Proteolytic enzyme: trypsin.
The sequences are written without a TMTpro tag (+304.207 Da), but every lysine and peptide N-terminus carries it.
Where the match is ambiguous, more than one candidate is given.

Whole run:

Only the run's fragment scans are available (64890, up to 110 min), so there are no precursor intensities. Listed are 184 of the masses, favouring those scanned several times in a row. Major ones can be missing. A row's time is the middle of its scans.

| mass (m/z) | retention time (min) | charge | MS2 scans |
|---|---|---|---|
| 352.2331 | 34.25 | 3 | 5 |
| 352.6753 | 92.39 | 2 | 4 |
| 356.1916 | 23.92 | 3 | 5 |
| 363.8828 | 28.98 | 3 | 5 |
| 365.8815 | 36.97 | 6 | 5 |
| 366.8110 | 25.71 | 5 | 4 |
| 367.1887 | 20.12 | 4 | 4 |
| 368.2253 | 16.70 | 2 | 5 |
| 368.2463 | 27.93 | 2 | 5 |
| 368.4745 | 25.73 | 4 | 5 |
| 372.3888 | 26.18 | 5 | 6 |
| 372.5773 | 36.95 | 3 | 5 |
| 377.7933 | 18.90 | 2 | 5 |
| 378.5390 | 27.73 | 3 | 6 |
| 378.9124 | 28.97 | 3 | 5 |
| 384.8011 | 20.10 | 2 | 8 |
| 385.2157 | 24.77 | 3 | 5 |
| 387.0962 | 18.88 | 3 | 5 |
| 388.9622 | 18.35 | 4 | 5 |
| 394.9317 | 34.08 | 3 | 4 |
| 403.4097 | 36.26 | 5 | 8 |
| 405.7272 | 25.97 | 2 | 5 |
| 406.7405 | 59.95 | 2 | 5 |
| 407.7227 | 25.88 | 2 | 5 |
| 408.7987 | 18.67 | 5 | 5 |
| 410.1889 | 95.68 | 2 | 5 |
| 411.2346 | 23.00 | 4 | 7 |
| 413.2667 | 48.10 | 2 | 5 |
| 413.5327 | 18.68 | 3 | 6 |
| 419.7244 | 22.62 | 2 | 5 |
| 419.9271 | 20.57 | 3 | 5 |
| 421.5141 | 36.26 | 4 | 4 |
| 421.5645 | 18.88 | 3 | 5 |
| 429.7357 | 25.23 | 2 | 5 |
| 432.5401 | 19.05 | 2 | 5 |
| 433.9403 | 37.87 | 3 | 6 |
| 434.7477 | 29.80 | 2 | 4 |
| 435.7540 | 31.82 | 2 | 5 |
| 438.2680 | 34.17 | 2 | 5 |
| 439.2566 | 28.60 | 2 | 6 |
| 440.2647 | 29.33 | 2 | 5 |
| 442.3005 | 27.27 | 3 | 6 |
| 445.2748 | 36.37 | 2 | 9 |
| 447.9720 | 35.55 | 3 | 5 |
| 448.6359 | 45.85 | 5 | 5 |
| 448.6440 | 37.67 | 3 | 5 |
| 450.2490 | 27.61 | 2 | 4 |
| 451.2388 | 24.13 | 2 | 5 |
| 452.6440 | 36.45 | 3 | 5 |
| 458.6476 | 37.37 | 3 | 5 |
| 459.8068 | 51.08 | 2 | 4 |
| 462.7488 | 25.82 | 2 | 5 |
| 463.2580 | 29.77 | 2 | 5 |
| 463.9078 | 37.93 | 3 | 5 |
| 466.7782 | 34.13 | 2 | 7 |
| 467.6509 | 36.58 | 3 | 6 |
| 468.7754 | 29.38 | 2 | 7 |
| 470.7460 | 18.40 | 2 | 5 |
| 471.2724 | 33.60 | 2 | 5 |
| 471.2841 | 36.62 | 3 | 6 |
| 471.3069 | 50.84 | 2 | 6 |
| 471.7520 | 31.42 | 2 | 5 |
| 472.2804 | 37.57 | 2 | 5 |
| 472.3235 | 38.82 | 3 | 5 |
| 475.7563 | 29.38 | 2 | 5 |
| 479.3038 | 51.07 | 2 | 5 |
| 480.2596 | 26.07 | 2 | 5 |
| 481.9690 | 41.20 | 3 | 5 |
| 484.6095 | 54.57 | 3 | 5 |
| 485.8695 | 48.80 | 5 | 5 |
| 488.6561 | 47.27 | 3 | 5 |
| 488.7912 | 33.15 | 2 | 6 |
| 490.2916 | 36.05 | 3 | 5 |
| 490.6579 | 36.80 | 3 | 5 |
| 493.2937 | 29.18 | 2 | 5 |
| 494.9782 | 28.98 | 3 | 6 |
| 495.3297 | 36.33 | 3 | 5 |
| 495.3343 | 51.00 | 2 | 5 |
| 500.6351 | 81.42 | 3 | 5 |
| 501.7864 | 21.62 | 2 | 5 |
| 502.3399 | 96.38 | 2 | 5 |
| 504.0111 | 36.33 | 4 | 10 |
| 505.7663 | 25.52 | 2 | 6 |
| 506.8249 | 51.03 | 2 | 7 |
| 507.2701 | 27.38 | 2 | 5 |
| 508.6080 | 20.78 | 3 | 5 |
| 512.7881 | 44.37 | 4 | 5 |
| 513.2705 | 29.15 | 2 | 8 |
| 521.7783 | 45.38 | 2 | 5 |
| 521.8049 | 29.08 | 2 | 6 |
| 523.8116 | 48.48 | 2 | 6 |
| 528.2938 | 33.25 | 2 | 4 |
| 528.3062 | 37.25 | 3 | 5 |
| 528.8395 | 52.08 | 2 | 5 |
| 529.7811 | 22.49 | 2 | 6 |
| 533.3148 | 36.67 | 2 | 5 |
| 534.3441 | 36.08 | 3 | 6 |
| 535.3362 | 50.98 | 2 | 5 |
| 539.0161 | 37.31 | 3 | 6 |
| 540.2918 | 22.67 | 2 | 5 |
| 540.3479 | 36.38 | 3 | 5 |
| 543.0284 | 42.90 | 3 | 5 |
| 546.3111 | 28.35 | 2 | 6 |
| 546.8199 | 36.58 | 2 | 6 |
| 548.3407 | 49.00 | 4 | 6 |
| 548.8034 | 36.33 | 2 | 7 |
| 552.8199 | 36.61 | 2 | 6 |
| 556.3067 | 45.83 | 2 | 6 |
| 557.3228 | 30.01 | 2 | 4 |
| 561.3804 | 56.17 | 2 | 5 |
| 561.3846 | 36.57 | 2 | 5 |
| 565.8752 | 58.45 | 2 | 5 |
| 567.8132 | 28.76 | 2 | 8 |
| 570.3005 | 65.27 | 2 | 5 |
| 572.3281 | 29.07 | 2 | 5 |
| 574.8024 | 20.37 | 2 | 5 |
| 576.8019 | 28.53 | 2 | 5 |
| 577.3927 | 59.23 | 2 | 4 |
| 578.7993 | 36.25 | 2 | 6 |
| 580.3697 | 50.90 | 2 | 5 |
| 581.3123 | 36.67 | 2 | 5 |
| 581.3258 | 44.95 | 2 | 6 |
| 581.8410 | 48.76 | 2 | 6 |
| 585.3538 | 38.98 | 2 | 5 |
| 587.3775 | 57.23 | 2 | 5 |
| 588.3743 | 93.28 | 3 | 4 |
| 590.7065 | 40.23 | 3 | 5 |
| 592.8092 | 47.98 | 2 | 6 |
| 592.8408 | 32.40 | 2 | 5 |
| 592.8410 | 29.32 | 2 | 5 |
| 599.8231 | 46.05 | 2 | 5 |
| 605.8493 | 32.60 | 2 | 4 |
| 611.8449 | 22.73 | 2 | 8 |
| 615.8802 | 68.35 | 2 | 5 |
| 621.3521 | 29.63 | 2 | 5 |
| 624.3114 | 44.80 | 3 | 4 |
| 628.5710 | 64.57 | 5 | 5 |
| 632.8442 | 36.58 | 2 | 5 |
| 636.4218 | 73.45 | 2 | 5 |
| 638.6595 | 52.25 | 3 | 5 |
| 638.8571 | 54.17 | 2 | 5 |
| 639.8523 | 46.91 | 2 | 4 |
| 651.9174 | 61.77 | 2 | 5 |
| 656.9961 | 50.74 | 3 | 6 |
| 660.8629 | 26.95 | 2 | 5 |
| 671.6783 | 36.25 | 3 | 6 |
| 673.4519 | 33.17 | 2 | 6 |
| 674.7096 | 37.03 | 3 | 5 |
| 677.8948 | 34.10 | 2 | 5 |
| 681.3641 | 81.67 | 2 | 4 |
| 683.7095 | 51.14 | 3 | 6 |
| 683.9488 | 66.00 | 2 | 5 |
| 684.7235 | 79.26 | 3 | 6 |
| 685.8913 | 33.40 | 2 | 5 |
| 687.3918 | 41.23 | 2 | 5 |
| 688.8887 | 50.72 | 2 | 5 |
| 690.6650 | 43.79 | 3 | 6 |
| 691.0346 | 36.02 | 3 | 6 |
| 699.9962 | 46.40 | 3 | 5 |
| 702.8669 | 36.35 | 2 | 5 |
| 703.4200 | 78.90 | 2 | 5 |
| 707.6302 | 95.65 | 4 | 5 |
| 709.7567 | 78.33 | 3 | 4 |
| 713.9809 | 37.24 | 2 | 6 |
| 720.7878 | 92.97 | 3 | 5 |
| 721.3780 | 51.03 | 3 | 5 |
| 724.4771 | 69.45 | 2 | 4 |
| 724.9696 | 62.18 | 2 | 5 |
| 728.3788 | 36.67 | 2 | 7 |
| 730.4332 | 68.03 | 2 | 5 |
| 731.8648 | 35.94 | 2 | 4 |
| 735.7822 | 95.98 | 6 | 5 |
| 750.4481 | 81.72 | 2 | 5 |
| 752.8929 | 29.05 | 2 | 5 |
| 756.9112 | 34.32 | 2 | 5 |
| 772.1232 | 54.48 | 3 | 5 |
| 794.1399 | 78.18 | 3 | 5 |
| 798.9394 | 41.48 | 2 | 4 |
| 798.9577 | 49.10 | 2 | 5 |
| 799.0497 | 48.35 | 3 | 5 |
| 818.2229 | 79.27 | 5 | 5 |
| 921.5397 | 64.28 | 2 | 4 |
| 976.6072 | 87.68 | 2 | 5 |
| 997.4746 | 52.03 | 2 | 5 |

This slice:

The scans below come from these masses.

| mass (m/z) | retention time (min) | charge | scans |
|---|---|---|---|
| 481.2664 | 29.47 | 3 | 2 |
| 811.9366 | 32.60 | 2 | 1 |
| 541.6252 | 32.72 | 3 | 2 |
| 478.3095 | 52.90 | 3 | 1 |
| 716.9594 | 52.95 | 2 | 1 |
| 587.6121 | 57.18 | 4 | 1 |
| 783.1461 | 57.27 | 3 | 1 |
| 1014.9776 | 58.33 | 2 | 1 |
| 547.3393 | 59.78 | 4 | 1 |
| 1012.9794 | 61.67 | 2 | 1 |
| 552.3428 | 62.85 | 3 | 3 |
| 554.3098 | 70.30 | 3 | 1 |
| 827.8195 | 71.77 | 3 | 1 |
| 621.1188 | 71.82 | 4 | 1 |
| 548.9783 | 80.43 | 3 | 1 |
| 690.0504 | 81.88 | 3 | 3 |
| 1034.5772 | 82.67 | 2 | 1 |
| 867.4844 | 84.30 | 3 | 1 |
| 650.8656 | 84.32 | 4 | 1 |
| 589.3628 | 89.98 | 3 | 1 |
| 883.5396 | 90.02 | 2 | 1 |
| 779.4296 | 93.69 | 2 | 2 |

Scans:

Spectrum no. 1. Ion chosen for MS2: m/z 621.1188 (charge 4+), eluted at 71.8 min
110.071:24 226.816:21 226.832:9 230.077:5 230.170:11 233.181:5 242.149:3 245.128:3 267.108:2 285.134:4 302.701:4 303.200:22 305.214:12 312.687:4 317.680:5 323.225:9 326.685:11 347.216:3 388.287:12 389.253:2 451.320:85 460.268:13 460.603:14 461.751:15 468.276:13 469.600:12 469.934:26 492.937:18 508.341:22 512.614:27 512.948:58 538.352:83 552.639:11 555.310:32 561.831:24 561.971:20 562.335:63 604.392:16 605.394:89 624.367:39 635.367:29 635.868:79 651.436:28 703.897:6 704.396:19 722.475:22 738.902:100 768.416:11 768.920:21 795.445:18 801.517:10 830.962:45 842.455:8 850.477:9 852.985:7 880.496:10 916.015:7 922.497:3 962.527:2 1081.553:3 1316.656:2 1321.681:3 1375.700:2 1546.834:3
Interpreted peaks: 451.32 y1, 538.35 y2, 651.44 y3, 722.48 y4, 468.28 b1, 555.31 b2, 624.37 b5++, 738.90 b7++, 795.45 b8++, 830.96 b9++, 880.50 b10++, 916.02 b11++, 242.15 int AVA, 922.50 int PYKND, 305.21 cleaved tag
Hits:
* YSPYKNDIAVAISK (confidence 0.99)

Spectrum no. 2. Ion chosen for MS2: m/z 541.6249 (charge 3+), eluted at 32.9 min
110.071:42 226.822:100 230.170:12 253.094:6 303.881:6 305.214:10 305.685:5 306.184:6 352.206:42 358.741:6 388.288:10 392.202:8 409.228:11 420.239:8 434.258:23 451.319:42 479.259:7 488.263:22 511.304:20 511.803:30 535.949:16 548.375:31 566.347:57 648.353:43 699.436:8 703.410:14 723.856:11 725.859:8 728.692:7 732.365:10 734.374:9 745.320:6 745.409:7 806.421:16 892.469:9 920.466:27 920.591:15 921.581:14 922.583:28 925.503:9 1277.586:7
Interpreted peaks: 451.32 y1, 566.35 y2, 703.41 y3, 352.21 y3++, 409.23 y4++, 488.26 y6++, 434.26 b1, 648.35 b3, 806.42 b5, 920.47 b6, 479.26 y6-H2O++, 892.47 a6, 535.95 precursor-NH3+++, 253.09 int HD, 110.07 immonium H, 305.21 cleaved tag
Hits:
* EVDTGNHDK (confidence 0.99)

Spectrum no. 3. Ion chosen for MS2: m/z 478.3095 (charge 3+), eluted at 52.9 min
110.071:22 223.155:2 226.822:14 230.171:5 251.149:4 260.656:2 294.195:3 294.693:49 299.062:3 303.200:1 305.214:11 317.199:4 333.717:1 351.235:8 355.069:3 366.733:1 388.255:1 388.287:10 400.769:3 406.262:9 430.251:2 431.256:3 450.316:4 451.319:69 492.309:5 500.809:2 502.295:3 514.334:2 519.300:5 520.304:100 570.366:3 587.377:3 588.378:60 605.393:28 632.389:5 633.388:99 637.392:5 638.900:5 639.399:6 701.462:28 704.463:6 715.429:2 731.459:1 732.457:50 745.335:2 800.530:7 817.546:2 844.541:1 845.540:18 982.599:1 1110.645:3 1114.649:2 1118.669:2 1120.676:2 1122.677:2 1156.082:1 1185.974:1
Interpreted peaks: 451.32 y1, 588.38 y2, 294.69 y2++, 701.46 y3, 351.24 y3++, 800.53 y4, 400.77 y4++, 514.33 y6++, 406.26 b1, 520.30 b2, 633.39 b3, 732.46 b4, 845.54 b5, 982.60 b6, 570.37 y2-H2O, 502.30 b2-H2O, 715.43 b4-NH3, 492.31 a2, 605.39 a3, 704.46 a4, 817.55 a5, 223.16 int LH-CO, 251.15 int LH, 110.07 immonium H, 305.21 cleaved tag
Hits:
* TNIVLHK (confidence 0.99)

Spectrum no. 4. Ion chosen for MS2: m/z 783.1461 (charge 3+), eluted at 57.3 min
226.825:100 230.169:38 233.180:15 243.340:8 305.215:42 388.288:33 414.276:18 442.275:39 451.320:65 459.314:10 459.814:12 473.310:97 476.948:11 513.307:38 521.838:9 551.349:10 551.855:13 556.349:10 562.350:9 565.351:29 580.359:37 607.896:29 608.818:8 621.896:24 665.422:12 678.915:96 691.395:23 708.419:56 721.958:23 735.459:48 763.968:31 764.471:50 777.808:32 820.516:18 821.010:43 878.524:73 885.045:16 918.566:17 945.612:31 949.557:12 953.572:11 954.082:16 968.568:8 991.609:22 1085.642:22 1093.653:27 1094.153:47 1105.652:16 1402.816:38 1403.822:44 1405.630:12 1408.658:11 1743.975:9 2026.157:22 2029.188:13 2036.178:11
Interpreted peaks: 451.32 y1, 580.36 y2, 708.42 y3, 878.52 y5, 991.61 y6, 1105.65 y7, 1402.82 y10, 442.28 b1, 513.31 b2, 945.61 b3, 473.31 b3++, 521.84 b4++, 565.35 b5++, 621.90 b6++, 678.92 b7++, 735.46 b8++, 763.97 b9++, 820.52 b10++, 562.35 y2-H2O, 691.40 y3-NH3, 556.35 b5-H2O++, 414.28 a1, 305.22 cleaved tag, 764.47 b9++ iso1, 1403.82 y10 iso1
Hits:
* HAKPSINIGIQEK (confidence 0.99)

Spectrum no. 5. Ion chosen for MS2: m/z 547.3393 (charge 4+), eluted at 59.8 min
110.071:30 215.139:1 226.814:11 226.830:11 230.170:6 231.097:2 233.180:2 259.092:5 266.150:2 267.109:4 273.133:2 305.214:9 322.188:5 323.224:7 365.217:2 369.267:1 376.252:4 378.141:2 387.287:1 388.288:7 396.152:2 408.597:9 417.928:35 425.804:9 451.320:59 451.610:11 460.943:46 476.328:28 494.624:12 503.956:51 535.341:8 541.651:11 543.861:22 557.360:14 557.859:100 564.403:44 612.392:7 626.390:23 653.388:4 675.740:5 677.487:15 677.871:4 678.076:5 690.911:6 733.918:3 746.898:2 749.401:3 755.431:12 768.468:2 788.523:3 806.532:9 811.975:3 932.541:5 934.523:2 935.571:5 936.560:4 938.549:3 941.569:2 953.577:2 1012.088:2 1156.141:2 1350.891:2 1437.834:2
Interpreted peaks: 451.32 y1, 564.40 y2, 677.49 y3, 806.53 y4, 935.57 y5, 425.80 b2++, 476.33 b3++, 557.86 b4++, 626.39 b5++, 417.93 b5+++, 690.91 b6++, 460.94 b6+++, 755.43 b7++, 503.96 b7+++, 811.98 b8++, 541.65 b8+++, 788.52 y4-H2O, 231.10 int EE-CO, 259.09 int EE, 267.11 int HE, 378.14 int HEE-H2O, 396.15 int HEE, 110.07 immonium H, 305.21 cleaved tag
Hits:
* LKTYHEELLK (confidence 0.80)
* LKTYHEELIK (confidence 0.20)
Leucine and isoleucine cannot be told apart here.

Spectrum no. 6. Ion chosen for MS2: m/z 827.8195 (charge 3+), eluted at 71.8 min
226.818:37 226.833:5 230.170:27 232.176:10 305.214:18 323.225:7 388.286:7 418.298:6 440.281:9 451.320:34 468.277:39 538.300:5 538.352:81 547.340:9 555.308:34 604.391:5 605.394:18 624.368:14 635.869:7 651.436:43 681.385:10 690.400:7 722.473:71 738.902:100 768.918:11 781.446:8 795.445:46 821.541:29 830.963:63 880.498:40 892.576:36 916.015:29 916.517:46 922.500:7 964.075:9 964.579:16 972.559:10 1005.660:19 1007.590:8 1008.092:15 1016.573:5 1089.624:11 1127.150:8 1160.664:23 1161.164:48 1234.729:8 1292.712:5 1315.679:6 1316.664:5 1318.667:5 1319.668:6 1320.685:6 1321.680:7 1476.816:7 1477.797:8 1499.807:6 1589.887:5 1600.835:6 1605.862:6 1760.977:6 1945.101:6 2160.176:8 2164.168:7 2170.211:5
The same neutral mass as scan 1, at another charge and at about the same time. Shared peaks include scan 1's b8++, b9++, b10++, b11++, y1, y2, y3 and y4.
Interpreted peaks: 451.32 y1, 538.35 y2, 651.44 y3, 722.47 y4, 821.54 y5, 892.58 y6, 1005.66 y7, 1234.73 y9, 964.08 y12++, 1007.59 y13++, 468.28 b1, 555.31 b2, 624.37 b5++, 681.39 b6++, 738.90 b7++, 1589.89 b8, 795.45 b8++, 830.96 b9++, 880.50 b10++, 916.02 b11++, 972.56 b12++, 440.28 a1, 922.50 int PYKND, 305.21 cleaved tag, 916.52 b11++ iso1, 964.58 y12++ iso1, 1008.09 y13++ iso1
Hits:
* YSPYKNDIAVAISK (confidence 0.99)

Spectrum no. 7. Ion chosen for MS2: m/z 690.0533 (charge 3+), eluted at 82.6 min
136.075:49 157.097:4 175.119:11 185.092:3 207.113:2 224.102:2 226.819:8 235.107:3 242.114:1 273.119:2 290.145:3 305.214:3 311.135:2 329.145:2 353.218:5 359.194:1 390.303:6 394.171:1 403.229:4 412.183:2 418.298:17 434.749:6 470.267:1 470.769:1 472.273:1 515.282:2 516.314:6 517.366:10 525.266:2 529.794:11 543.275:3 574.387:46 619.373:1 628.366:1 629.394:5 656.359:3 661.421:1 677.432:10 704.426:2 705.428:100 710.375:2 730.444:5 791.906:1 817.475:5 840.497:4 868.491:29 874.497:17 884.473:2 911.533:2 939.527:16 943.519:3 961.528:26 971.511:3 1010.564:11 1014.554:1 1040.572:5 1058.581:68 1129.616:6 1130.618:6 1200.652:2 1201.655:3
Interpreted peaks: 175.12 y1, 290.15 y2, 403.23 y3, 516.31 y4, 629.39 y5, 730.44 y6, 817.48 y7, 874.50 y8, 961.53 y9, 1058.58 y10, 529.79 y10++, 1129.62 y11, 1200.65 y12, 418.30 b1, 517.37 b2, 574.39 b3, 705.43 b4, 868.49 b5, 939.53 b6, 1010.56 b7, 273.12 y2-NH3, 943.52 y9-H2O, 1040.57 y10-H2O, 390.30 a1, 677.43 a4, 840.50 a5, 911.53 a6, 157.10 int VG, 185.09 int PS, 207.11 int YA-CO, 224.10 int PSG-H2O, 235.11 int YA, 242.11 int PSG, 329.15 int PSGS, 359.19 int GSTL, 543.28 int PSGSTL, 136.08 immonium Y, 305.21 cleaved tag, 1130.62 y11 iso1, 1201.66 y12 iso1
Hits:
* IVGMYAAPSGSTLLIDR (confidence 0.99)

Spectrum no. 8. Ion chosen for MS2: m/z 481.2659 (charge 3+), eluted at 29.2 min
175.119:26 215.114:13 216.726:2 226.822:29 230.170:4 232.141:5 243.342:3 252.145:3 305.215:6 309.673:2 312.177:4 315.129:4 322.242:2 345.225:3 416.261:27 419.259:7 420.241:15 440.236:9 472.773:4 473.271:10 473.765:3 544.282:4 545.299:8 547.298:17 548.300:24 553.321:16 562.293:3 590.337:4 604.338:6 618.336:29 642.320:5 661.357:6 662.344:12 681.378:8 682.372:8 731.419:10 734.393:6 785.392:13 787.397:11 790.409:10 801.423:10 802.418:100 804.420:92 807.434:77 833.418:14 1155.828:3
Interpreted peaks: 175.12 y1, 312.18 y2, 440.24 y3, 553.32 y4, 681.38 y5, 420.24 b1, 548.30 b2, 662.34 b3, 305.22 cleaved tag
Hits:
* N[+0.9840]QNVQLQHR (confidence 0.65)
* NQ[+0.9840]NVQLQHR (confidence 0.35)
Too few site-determining ions to place the modification firmly.

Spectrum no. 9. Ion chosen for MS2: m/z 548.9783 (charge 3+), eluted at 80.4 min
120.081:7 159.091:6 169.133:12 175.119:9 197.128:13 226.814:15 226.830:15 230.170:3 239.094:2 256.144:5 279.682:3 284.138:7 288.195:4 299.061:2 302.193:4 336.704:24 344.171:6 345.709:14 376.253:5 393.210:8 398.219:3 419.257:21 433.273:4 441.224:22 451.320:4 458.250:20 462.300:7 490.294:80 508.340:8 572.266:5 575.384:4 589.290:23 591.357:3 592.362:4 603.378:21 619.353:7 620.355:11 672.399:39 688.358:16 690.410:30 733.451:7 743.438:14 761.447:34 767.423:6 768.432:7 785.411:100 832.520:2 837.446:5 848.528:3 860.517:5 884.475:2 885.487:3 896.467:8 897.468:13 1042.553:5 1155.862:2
Interpreted peaks: 175.12 y1, 458.25 y3, 589.29 y4, 688.36 y5, 785.41 y6, 393.21 y6++, 884.48 y7, 1042.55 y9, 419.26 b1, 490.29 b2, 603.38 b3, 690.41 b4, 761.45 b5, 860.52 b6, 344.17 y2-NH3, 441.22 y3-NH3, 572.27 y4-NH3, 672.40 b4-H2O, 743.44 b5-H2O, 462.30 a2, 575.38 a3, 733.45 a5, 832.52 a6, 169.13 int VP-CO, 197.13 int VP, 256.14 int PW-CO, 284.14 int PW, 159.09 immonium W
Hits:
* NAISAVPVMPWR (confidence 0.99)

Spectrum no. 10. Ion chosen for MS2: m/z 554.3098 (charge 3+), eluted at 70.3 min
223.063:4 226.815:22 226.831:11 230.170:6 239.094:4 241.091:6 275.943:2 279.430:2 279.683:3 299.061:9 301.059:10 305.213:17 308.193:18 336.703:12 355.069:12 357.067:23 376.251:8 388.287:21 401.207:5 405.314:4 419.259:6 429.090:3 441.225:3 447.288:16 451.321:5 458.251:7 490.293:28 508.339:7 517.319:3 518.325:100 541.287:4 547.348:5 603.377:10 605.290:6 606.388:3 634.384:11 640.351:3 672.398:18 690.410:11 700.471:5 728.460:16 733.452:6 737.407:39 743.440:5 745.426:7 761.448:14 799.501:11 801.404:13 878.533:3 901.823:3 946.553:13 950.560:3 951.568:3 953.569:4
Compared with scan 9, the neutral mass is about 15.99 Da heavier. Shared peaks include that scan's b1, b2, b3, b4, b5 and y3. Shifted by that mass, divided by the ion's charge: scan 9's y4 to 605.29, y6 to 801.40, y6++ to 401.21.
Interpreted peaks: 458.25 y3, 605.29 y4, 801.40 y6, 401.21 y6++, 419.26 b1, 490.29 b2, 603.38 b3, 690.41 b4, 761.45 b5, 441.23 y3-NH3, 541.29 y4-CH4SO, 737.41 y6-CH4SO, 672.40 b4-H2O, 743.44 b5-H2O, 733.45 a5, 305.21 cleaved tag
Hits:
* NAISAVPVM[+15.9949]PWR (confidence 0.99)

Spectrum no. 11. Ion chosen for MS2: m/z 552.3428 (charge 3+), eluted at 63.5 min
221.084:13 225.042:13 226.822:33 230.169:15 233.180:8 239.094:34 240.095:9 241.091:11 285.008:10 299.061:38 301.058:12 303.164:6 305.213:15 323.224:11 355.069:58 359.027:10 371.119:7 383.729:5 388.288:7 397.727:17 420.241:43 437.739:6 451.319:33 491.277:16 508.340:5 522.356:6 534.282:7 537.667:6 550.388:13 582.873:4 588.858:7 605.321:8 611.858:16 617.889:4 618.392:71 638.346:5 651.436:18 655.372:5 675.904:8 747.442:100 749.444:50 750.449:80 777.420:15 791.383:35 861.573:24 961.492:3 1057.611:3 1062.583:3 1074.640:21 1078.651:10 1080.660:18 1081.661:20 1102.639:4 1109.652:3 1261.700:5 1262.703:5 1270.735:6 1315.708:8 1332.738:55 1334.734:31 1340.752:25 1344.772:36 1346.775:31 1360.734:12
Interpreted peaks: 451.32 y1, 550.39 y2, 651.44 y3, 861.57 y5, 582.87 y7++, 618.39 y8++, 420.24 b1, 491.28 b2, 638.35 b3, 397.73 b4++, 777.42 b4-NH3, 437.74 b5-NH3++, 305.21 cleaved tag
Hits:
* N[+0.9840]AFRPLTVK (confidence 0.99)

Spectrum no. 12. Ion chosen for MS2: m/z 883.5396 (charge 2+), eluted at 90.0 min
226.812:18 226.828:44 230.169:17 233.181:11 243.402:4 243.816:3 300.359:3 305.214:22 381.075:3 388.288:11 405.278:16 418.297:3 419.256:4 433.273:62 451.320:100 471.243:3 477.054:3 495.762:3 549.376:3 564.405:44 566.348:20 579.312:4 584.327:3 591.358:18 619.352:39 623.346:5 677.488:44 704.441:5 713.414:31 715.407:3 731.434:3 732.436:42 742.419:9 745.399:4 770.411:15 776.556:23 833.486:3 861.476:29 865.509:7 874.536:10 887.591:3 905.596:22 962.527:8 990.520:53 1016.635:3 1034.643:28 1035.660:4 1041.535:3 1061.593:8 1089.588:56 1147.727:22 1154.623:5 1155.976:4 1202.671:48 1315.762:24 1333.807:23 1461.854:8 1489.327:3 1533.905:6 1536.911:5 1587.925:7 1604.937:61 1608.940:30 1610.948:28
Interpreted peaks: 451.32 y1, 564.41 y2, 677.49 y3, 776.56 y4, 905.60 y5, 1034.64 y6, 1147.73 y7, 1333.81 y8, 433.27 b1, 619.35 b2, 732.44 b3, 861.48 b4, 990.52 b5, 1089.59 b6, 1202.67 b7, 1315.76 b8, 887.59 y5-H2O, 1016.64 y6-H2O, 715.41 b3-NH3, 405.28 a1, 591.36 a2, 704.44 a3, 833.49 a4, 962.53 a5, 1061.59 a6, 874.54 precursor-H2O++, 471.24 int LEEV, 305.21 cleaved tag
Hits:
* QWLEEVLLK (confidence 0.99)

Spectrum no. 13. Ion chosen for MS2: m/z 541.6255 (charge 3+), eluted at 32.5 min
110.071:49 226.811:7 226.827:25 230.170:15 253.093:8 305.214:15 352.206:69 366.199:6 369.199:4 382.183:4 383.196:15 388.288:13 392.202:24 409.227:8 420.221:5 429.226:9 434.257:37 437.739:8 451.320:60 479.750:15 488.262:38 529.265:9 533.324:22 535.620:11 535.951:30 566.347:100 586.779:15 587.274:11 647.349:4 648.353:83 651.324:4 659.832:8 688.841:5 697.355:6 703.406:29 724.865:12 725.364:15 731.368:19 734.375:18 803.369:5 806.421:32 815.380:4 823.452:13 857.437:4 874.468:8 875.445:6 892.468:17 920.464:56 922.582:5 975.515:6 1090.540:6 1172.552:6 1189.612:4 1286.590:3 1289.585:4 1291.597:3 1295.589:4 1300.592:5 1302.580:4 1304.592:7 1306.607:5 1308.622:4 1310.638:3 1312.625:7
Same precursor as scan 2 and at about the same time. Recurring here: scan 2's b5, b6, y1, y2, y3, y3++, y4++ and y6++.
Interpreted peaks: 451.32 y1, 566.35 y2, 703.41 y3, 352.21 y3++, 409.23 y4++, 874.47 y5, 437.74 y5++, 975.52 y6, 488.26 y6++, 1090.54 y7, 1189.61 y8, 434.26 b1, 533.32 b2, 648.35 b3, 806.42 b5, 920.46 b6, 529.27 b7++, 1172.55 b8, 586.78 b8++, 857.44 y5-NH3, 429.23 y5-NH3++, 479.75 y6-NH3++, 892.47 a6, 535.62 precursor-H2O+++, 535.95 precursor-NH3+++, 253.09 int HD, 110.07 immonium H, 305.21 cleaved tag
Hits:
* EVDTGNHDK (confidence 0.99)

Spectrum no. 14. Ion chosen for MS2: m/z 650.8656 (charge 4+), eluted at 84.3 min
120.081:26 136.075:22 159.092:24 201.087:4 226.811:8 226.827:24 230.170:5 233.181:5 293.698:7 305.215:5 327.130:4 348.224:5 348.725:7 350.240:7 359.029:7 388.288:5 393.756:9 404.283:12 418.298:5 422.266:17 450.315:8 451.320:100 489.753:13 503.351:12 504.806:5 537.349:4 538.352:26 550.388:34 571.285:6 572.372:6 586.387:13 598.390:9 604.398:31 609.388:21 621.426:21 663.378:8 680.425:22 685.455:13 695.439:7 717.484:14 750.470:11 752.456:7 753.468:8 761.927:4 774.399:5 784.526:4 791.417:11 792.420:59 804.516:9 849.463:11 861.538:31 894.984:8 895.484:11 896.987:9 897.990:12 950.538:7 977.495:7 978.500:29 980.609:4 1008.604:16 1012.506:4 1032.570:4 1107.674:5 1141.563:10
Interpreted peaks: 451.32 y1, 550.39 y2, 621.43 y3, 750.47 y4, 404.28 b1, 503.35 b2, 604.40 b3, 717.48 b4, 804.52 b5, 861.54 b6, 1008.60 b7, 1107.67 b8, 586.39 b3-H2O, 980.61 a7, 120.08 immonium F, 305.22 cleaved tag
Hits:
* VVTLSGFVESQAQAEEAVK (confidence 0.99)

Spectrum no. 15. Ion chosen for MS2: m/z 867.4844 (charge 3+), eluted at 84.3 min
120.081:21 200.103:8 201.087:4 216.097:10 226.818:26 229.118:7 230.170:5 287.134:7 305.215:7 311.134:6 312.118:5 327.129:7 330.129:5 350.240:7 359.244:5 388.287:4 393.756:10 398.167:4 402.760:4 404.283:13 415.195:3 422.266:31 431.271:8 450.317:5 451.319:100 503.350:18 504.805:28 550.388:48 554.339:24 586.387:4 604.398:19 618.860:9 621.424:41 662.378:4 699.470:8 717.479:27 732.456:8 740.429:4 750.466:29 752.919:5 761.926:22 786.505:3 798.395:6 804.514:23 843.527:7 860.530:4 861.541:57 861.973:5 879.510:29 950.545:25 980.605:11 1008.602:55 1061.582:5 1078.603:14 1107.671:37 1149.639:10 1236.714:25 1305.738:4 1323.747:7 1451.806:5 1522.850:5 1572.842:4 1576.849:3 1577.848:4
The same neutral mass as scan 14, at another charge and at about the same time. Recurring here: that scan's b5, b6, b7, b8, y1, y2, y3 and y4.
Interpreted peaks: 451.32 y1, 550.39 y2, 621.42 y3, 750.47 y4, 879.51 y5, 950.55 y6, 1078.60 y7, 1149.64 y8, 404.28 b1, 503.35 b2, 604.40 b3, 717.48 b4, 804.51 b5, 861.54 b6, 1008.60 b7, 1107.67 b8, 1236.71 b9, 1323.75 b10, 1451.81 b11, 1522.85 b12, 732.46 y4-H2O, 1061.58 y7-NH3, 586.39 b3-H2O, 699.47 b4-H2O, 786.51 b5-H2O, 843.53 b6-H2O, 1305.74 b10-H2O, 980.61 a7, 200.10 int QA, 201.09 int AE, 216.10 int SQ, 229.12 int VE, 287.13 int SQA, 312.12 int AEE-H2O, 330.13 int AEE, 415.20 int SQAQ, 120.08 immonium F, 305.22 cleaved tag
Hits:
* VVTLSGFVESQAQAEEAVK (confidence 0.99)

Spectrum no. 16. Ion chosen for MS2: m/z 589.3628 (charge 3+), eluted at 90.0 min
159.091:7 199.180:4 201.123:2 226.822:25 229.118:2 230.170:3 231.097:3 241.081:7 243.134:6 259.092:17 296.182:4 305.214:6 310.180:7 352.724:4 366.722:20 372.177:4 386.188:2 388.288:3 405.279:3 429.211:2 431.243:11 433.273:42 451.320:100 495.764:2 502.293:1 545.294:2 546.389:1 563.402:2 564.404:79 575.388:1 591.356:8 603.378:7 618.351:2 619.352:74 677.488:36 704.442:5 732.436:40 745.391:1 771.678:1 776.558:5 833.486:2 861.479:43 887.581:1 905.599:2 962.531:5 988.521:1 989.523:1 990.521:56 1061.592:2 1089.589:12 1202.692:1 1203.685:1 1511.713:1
The same neutral mass as scan 12, in a different charge state and at about the same time. Recurring here: that scan's b4, b5, b6, y1, y2, y3, y4 and y5.
Interpreted peaks: 451.32 y1, 564.40 y2, 677.49 y3, 776.56 y4, 905.60 y5, 433.27 b1, 619.35 b2, 732.44 b3, 861.48 b4, 990.52 b5, 1089.59 b6, 887.58 y5-H2O, 405.28 a1, 591.36 a2, 704.44 a3, 833.49 a4, 962.53 a5, 1061.59 a6, 201.12 int EV-CO, 229.12 int EV, 231.10 int EE-CO, 241.08 int EE-H2O, 243.13 int LE, 259.09 int EE, 372.18 int LEE, 429.21 int WLE, 159.09 immonium W, 305.21 cleaved tag
Hits:
* QWLEEVLLK (confidence 0.99)

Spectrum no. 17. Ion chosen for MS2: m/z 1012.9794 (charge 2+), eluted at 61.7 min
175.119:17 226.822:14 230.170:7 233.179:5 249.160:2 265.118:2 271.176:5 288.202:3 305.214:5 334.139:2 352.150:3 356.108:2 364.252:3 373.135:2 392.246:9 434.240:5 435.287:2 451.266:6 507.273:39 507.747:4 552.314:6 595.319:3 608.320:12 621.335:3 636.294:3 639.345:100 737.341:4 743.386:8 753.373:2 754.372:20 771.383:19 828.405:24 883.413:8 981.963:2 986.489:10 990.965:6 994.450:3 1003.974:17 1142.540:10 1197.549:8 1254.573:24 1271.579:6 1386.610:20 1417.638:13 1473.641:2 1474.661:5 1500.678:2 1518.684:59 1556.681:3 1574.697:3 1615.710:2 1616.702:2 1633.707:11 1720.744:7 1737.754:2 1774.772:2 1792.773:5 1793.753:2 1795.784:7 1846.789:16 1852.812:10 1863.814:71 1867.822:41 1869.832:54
Interpreted peaks: 175.12 y1, 288.20 y2, 451.27 y3, 552.31 y4, 639.35 y5, 754.37 y6, 883.41 y7, 1197.55 y9, 1254.57 y10, 1417.64 y11, 1518.68 y12, 1633.71 y13, 392.25 b1, 507.27 b2, 608.32 b3, 771.38 b4, 828.41 b5, 1142.54 b7, 1271.58 b8, 1386.61 b9, 1473.64 b10, 1574.70 b11, 1737.75 b12, 271.18 y2-NH3, 434.24 y3-NH3, 621.34 y5-H2O, 737.34 y6-NH3, 994.45 y8-NH3, 1500.68 y12-H2O, 1615.71 y13-H2O, 753.37 b4-H2O, 1556.68 b11-H2O, 364.25 a1, 743.39 a4, 1003.97 precursor-H2O++, 265.12 int TY, 334.14 int STY-H2O, 352.15 int STY, 373.14 int QED, 305.21 cleaved tag, 1616.70 y13-H2O iso1
Hits:
* SDTYGWQEDSTYIR (confidence 0.99)

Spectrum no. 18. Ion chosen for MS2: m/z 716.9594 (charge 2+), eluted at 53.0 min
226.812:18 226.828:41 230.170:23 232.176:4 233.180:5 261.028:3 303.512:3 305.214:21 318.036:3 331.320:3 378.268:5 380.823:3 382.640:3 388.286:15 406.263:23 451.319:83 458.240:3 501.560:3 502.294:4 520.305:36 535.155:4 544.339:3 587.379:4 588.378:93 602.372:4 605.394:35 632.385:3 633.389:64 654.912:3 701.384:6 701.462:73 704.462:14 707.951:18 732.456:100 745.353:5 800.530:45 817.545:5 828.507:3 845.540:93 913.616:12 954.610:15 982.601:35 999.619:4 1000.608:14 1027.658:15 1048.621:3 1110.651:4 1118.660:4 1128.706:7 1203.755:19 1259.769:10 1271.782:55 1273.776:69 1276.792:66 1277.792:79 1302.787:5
The same neutral mass as scan 3, in a different charge state and at about the same time. The peaks in common include scan 3's b3, b4, b5, b6, y1, y2, y3 and y4.
Interpreted peaks: 451.32 y1, 588.38 y2, 701.46 y3, 800.53 y4, 913.62 y5, 1027.66 y6, 406.26 b1, 520.31 b2, 633.39 b3, 732.46 b4, 845.54 b5, 982.60 b6, 502.29 b2-H2O, 828.51 b5-NH3, 378.27 a1, 605.39 a3, 704.46 a4, 817.55 a5, 954.61 a6, 707.95 precursor-H2O++, 305.21 cleaved tag
Hits:
* TNIVLHK (confidence 0.99)

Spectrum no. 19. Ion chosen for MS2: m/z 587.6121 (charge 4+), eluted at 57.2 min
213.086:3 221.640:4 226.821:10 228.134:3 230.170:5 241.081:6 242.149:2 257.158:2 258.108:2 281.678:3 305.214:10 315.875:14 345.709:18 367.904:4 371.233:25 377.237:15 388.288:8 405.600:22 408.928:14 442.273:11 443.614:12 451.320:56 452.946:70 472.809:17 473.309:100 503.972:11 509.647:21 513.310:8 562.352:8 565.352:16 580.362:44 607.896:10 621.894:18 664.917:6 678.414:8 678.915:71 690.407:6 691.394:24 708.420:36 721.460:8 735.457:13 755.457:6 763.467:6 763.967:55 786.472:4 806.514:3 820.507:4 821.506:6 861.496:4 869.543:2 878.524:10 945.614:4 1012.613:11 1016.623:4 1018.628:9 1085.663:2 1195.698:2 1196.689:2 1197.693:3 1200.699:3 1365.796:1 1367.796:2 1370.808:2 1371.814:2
Same neutral mass as scan 4, in a different charge state and at about the same time. Shared peaks include that scan's b7++, b8++, b9++, b10++, y1, y2, y3 and y5.
Interpreted peaks: 451.32 y1, 580.36 y2, 708.42 y3, 821.51 y4, 878.52 y5, 442.27 b1, 221.64 b1++, 513.31 b2, 257.16 b2++, 945.61 b3, 473.31 b3++, 315.88 b3+++, 565.35 b5++, 377.24 b5+++, 621.89 b6++, 678.92 b7++, 452.95 b7+++, 735.46 b8++, 763.97 b9++, 509.65 b9+++, 820.51 b10++, 562.35 y2-H2O, 281.68 y2-H2O++, 690.41 y3-H2O, 691.39 y3-NH3, 345.71 y3-H2O++, 861.50 y5-NH3, 755.46 b9-NH3++, 228.13 int IN, 242.15 int IQ, 258.11 int QE, 305.21 cleaved tag
Hits:
* HAKPSINIGIQEK (confidence 0.99)

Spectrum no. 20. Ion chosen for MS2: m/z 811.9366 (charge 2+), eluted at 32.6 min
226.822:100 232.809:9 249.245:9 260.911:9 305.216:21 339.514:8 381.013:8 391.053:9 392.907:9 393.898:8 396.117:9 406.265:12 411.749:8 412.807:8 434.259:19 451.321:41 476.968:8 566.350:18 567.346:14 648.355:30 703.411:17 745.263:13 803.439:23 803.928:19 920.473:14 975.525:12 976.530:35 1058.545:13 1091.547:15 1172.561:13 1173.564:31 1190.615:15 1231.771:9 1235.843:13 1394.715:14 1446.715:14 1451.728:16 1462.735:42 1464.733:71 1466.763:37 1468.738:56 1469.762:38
The same neutral mass as scan 13, at another charge and at about the same time. Shared peaks include scan 13's b1, b3, b6, b8, y1, y2, y3 and y6.
Interpreted peaks: 451.32 y1, 566.35 y2, 703.41 y3, 975.53 y6, 434.26 b1, 648.36 b3, 920.47 b6, 1172.56 b8, 406.27 a1, 803.44 precursor-NH3++, 305.22 cleaved tag
Hits:
* EVDTGNHDK (confidence 0.98)

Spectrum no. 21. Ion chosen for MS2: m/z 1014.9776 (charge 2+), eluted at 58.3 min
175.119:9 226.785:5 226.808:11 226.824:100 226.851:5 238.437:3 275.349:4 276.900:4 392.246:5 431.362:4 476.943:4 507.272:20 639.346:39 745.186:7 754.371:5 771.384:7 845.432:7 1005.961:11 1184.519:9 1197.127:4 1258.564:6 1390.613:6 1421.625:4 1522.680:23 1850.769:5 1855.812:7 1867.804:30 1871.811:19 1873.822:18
Against scan 17, the neutral mass is about 4.00 Da heavier. Recurring here: scan 17's b1, b2, b4, y1, y5 and y6. Moved by the same mass: that scan's b9 to 1390.61, y10 to 1258.56, y11 to 1421.63, y12 to 1522.68.
Interpreted peaks: 175.12 y1, 639.35 y5, 754.37 y6, 1258.56 y10, 1421.63 y11, 1522.68 y12, 392.25 b1, 507.27 b2, 771.38 b4, 1390.61 b9, 1184.52 y9-NH3, 1005.96 precursor-H2O++
Hits:
* SDTYGW[+3.9949]QEDSTYIR (confidence 0.85)

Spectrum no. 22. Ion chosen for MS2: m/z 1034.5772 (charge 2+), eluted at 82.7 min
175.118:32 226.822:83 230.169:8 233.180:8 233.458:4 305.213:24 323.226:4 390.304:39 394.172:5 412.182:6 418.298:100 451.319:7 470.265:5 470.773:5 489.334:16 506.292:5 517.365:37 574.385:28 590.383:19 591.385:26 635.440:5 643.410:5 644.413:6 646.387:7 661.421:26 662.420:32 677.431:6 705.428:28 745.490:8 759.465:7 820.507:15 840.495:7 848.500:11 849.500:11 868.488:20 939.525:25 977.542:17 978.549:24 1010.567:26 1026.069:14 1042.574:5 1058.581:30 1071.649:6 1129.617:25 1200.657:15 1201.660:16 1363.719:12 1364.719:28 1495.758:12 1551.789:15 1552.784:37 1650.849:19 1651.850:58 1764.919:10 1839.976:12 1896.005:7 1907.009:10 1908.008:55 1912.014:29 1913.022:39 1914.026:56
The same neutral mass as scan 7, in a different charge state and at about the same time. The peaks in common include scan 7's b4, b5, b6, b7, y1, y10, y11 and y12.
Interpreted peaks: 175.12 y1, 1058.58 y10, 1129.62 y11, 1200.66 y12, 1363.72 y13, 1551.79 y15, 1650.85 y16, 418.30 b1, 517.37 b2, 574.39 b3, 705.43 b4, 868.49 b5, 939.53 b6, 1010.57 b7, 390.30 a1, 677.43 a4, 840.50 a5, 1026.07 precursor-NH3++, 305.21 cleaved tag, 1201.66 y12 iso1
Hits:
* IVGMYAAPSGSTLLIDR (confidence 0.99)

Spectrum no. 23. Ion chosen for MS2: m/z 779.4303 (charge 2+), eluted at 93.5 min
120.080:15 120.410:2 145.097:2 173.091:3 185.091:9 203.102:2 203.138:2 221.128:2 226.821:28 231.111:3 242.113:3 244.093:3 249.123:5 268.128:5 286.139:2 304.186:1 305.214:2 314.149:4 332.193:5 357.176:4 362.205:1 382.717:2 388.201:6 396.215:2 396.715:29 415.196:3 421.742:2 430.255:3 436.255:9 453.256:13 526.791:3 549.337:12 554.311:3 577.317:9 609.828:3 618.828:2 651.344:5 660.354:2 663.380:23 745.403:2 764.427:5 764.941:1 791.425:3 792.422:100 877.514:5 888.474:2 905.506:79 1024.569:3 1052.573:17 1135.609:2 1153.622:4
Interpreted peaks: 203.14 y2, 304.19 y3, 436.26 b1, 549.34 b2, 663.38 b3, 792.42 b4, 905.51 b5, 1052.57 b6, 1153.62 b7, 888.47 b5-NH3, 1135.61 b7-H2O, 764.43 a4, 877.51 a5, 145.10 int TA-CO, 173.09 int TA, 185.09 int TT-H2O, 203.10 int TT, 221.13 int FT-CO, 231.11 int FT-H2O, 244.09 int NE, 249.12 int FT, 357.18 int LNE, 362.21 int LFT, 120.08 immonium F, 305.21 cleaved tag
Hits:
* MLNELFTTTAI (confidence 0.99)

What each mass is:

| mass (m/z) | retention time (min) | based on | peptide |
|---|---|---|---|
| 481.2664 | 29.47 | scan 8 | N[+0.9840]QNVQLQHR (site uncertain) |
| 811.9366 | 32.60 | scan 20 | EVDTGNHDK |
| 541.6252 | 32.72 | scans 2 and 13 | EVDTGNHDK |
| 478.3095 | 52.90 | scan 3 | TNIVLHK |
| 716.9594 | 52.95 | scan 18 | TNIVLHK |
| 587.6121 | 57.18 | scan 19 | HAKPSINIGIQEK |
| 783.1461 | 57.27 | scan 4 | HAKPSINIGIQEK |
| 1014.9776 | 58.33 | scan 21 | SDTYGW[+3.9949]QEDSTYIR |
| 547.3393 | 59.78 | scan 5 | LKTYHEELLK (I or L uncertain) |
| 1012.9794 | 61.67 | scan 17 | SDTYGWQEDSTYIR |
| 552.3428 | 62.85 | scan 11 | N[+0.9840]AFRPLTVK |
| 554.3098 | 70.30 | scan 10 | NAISAVPVM[+15.9949]PWR |
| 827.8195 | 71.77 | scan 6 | YSPYKNDIAVAISK |
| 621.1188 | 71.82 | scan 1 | YSPYKNDIAVAISK |
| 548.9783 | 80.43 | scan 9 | NAISAVPVMPWR |
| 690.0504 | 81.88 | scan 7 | IVGMYAAPSGSTLLIDR |
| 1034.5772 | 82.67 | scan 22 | IVGMYAAPSGSTLLIDR |
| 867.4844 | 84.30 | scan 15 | VVTLSGFVESQAQAEEAVK |
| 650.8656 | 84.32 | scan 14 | VVTLSGFVESQAQAEEAVK |
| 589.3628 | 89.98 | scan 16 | QWLEEVLLK |
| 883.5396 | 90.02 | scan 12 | QWLEEVLLK |
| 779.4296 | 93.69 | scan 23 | MLNELFTTTAI |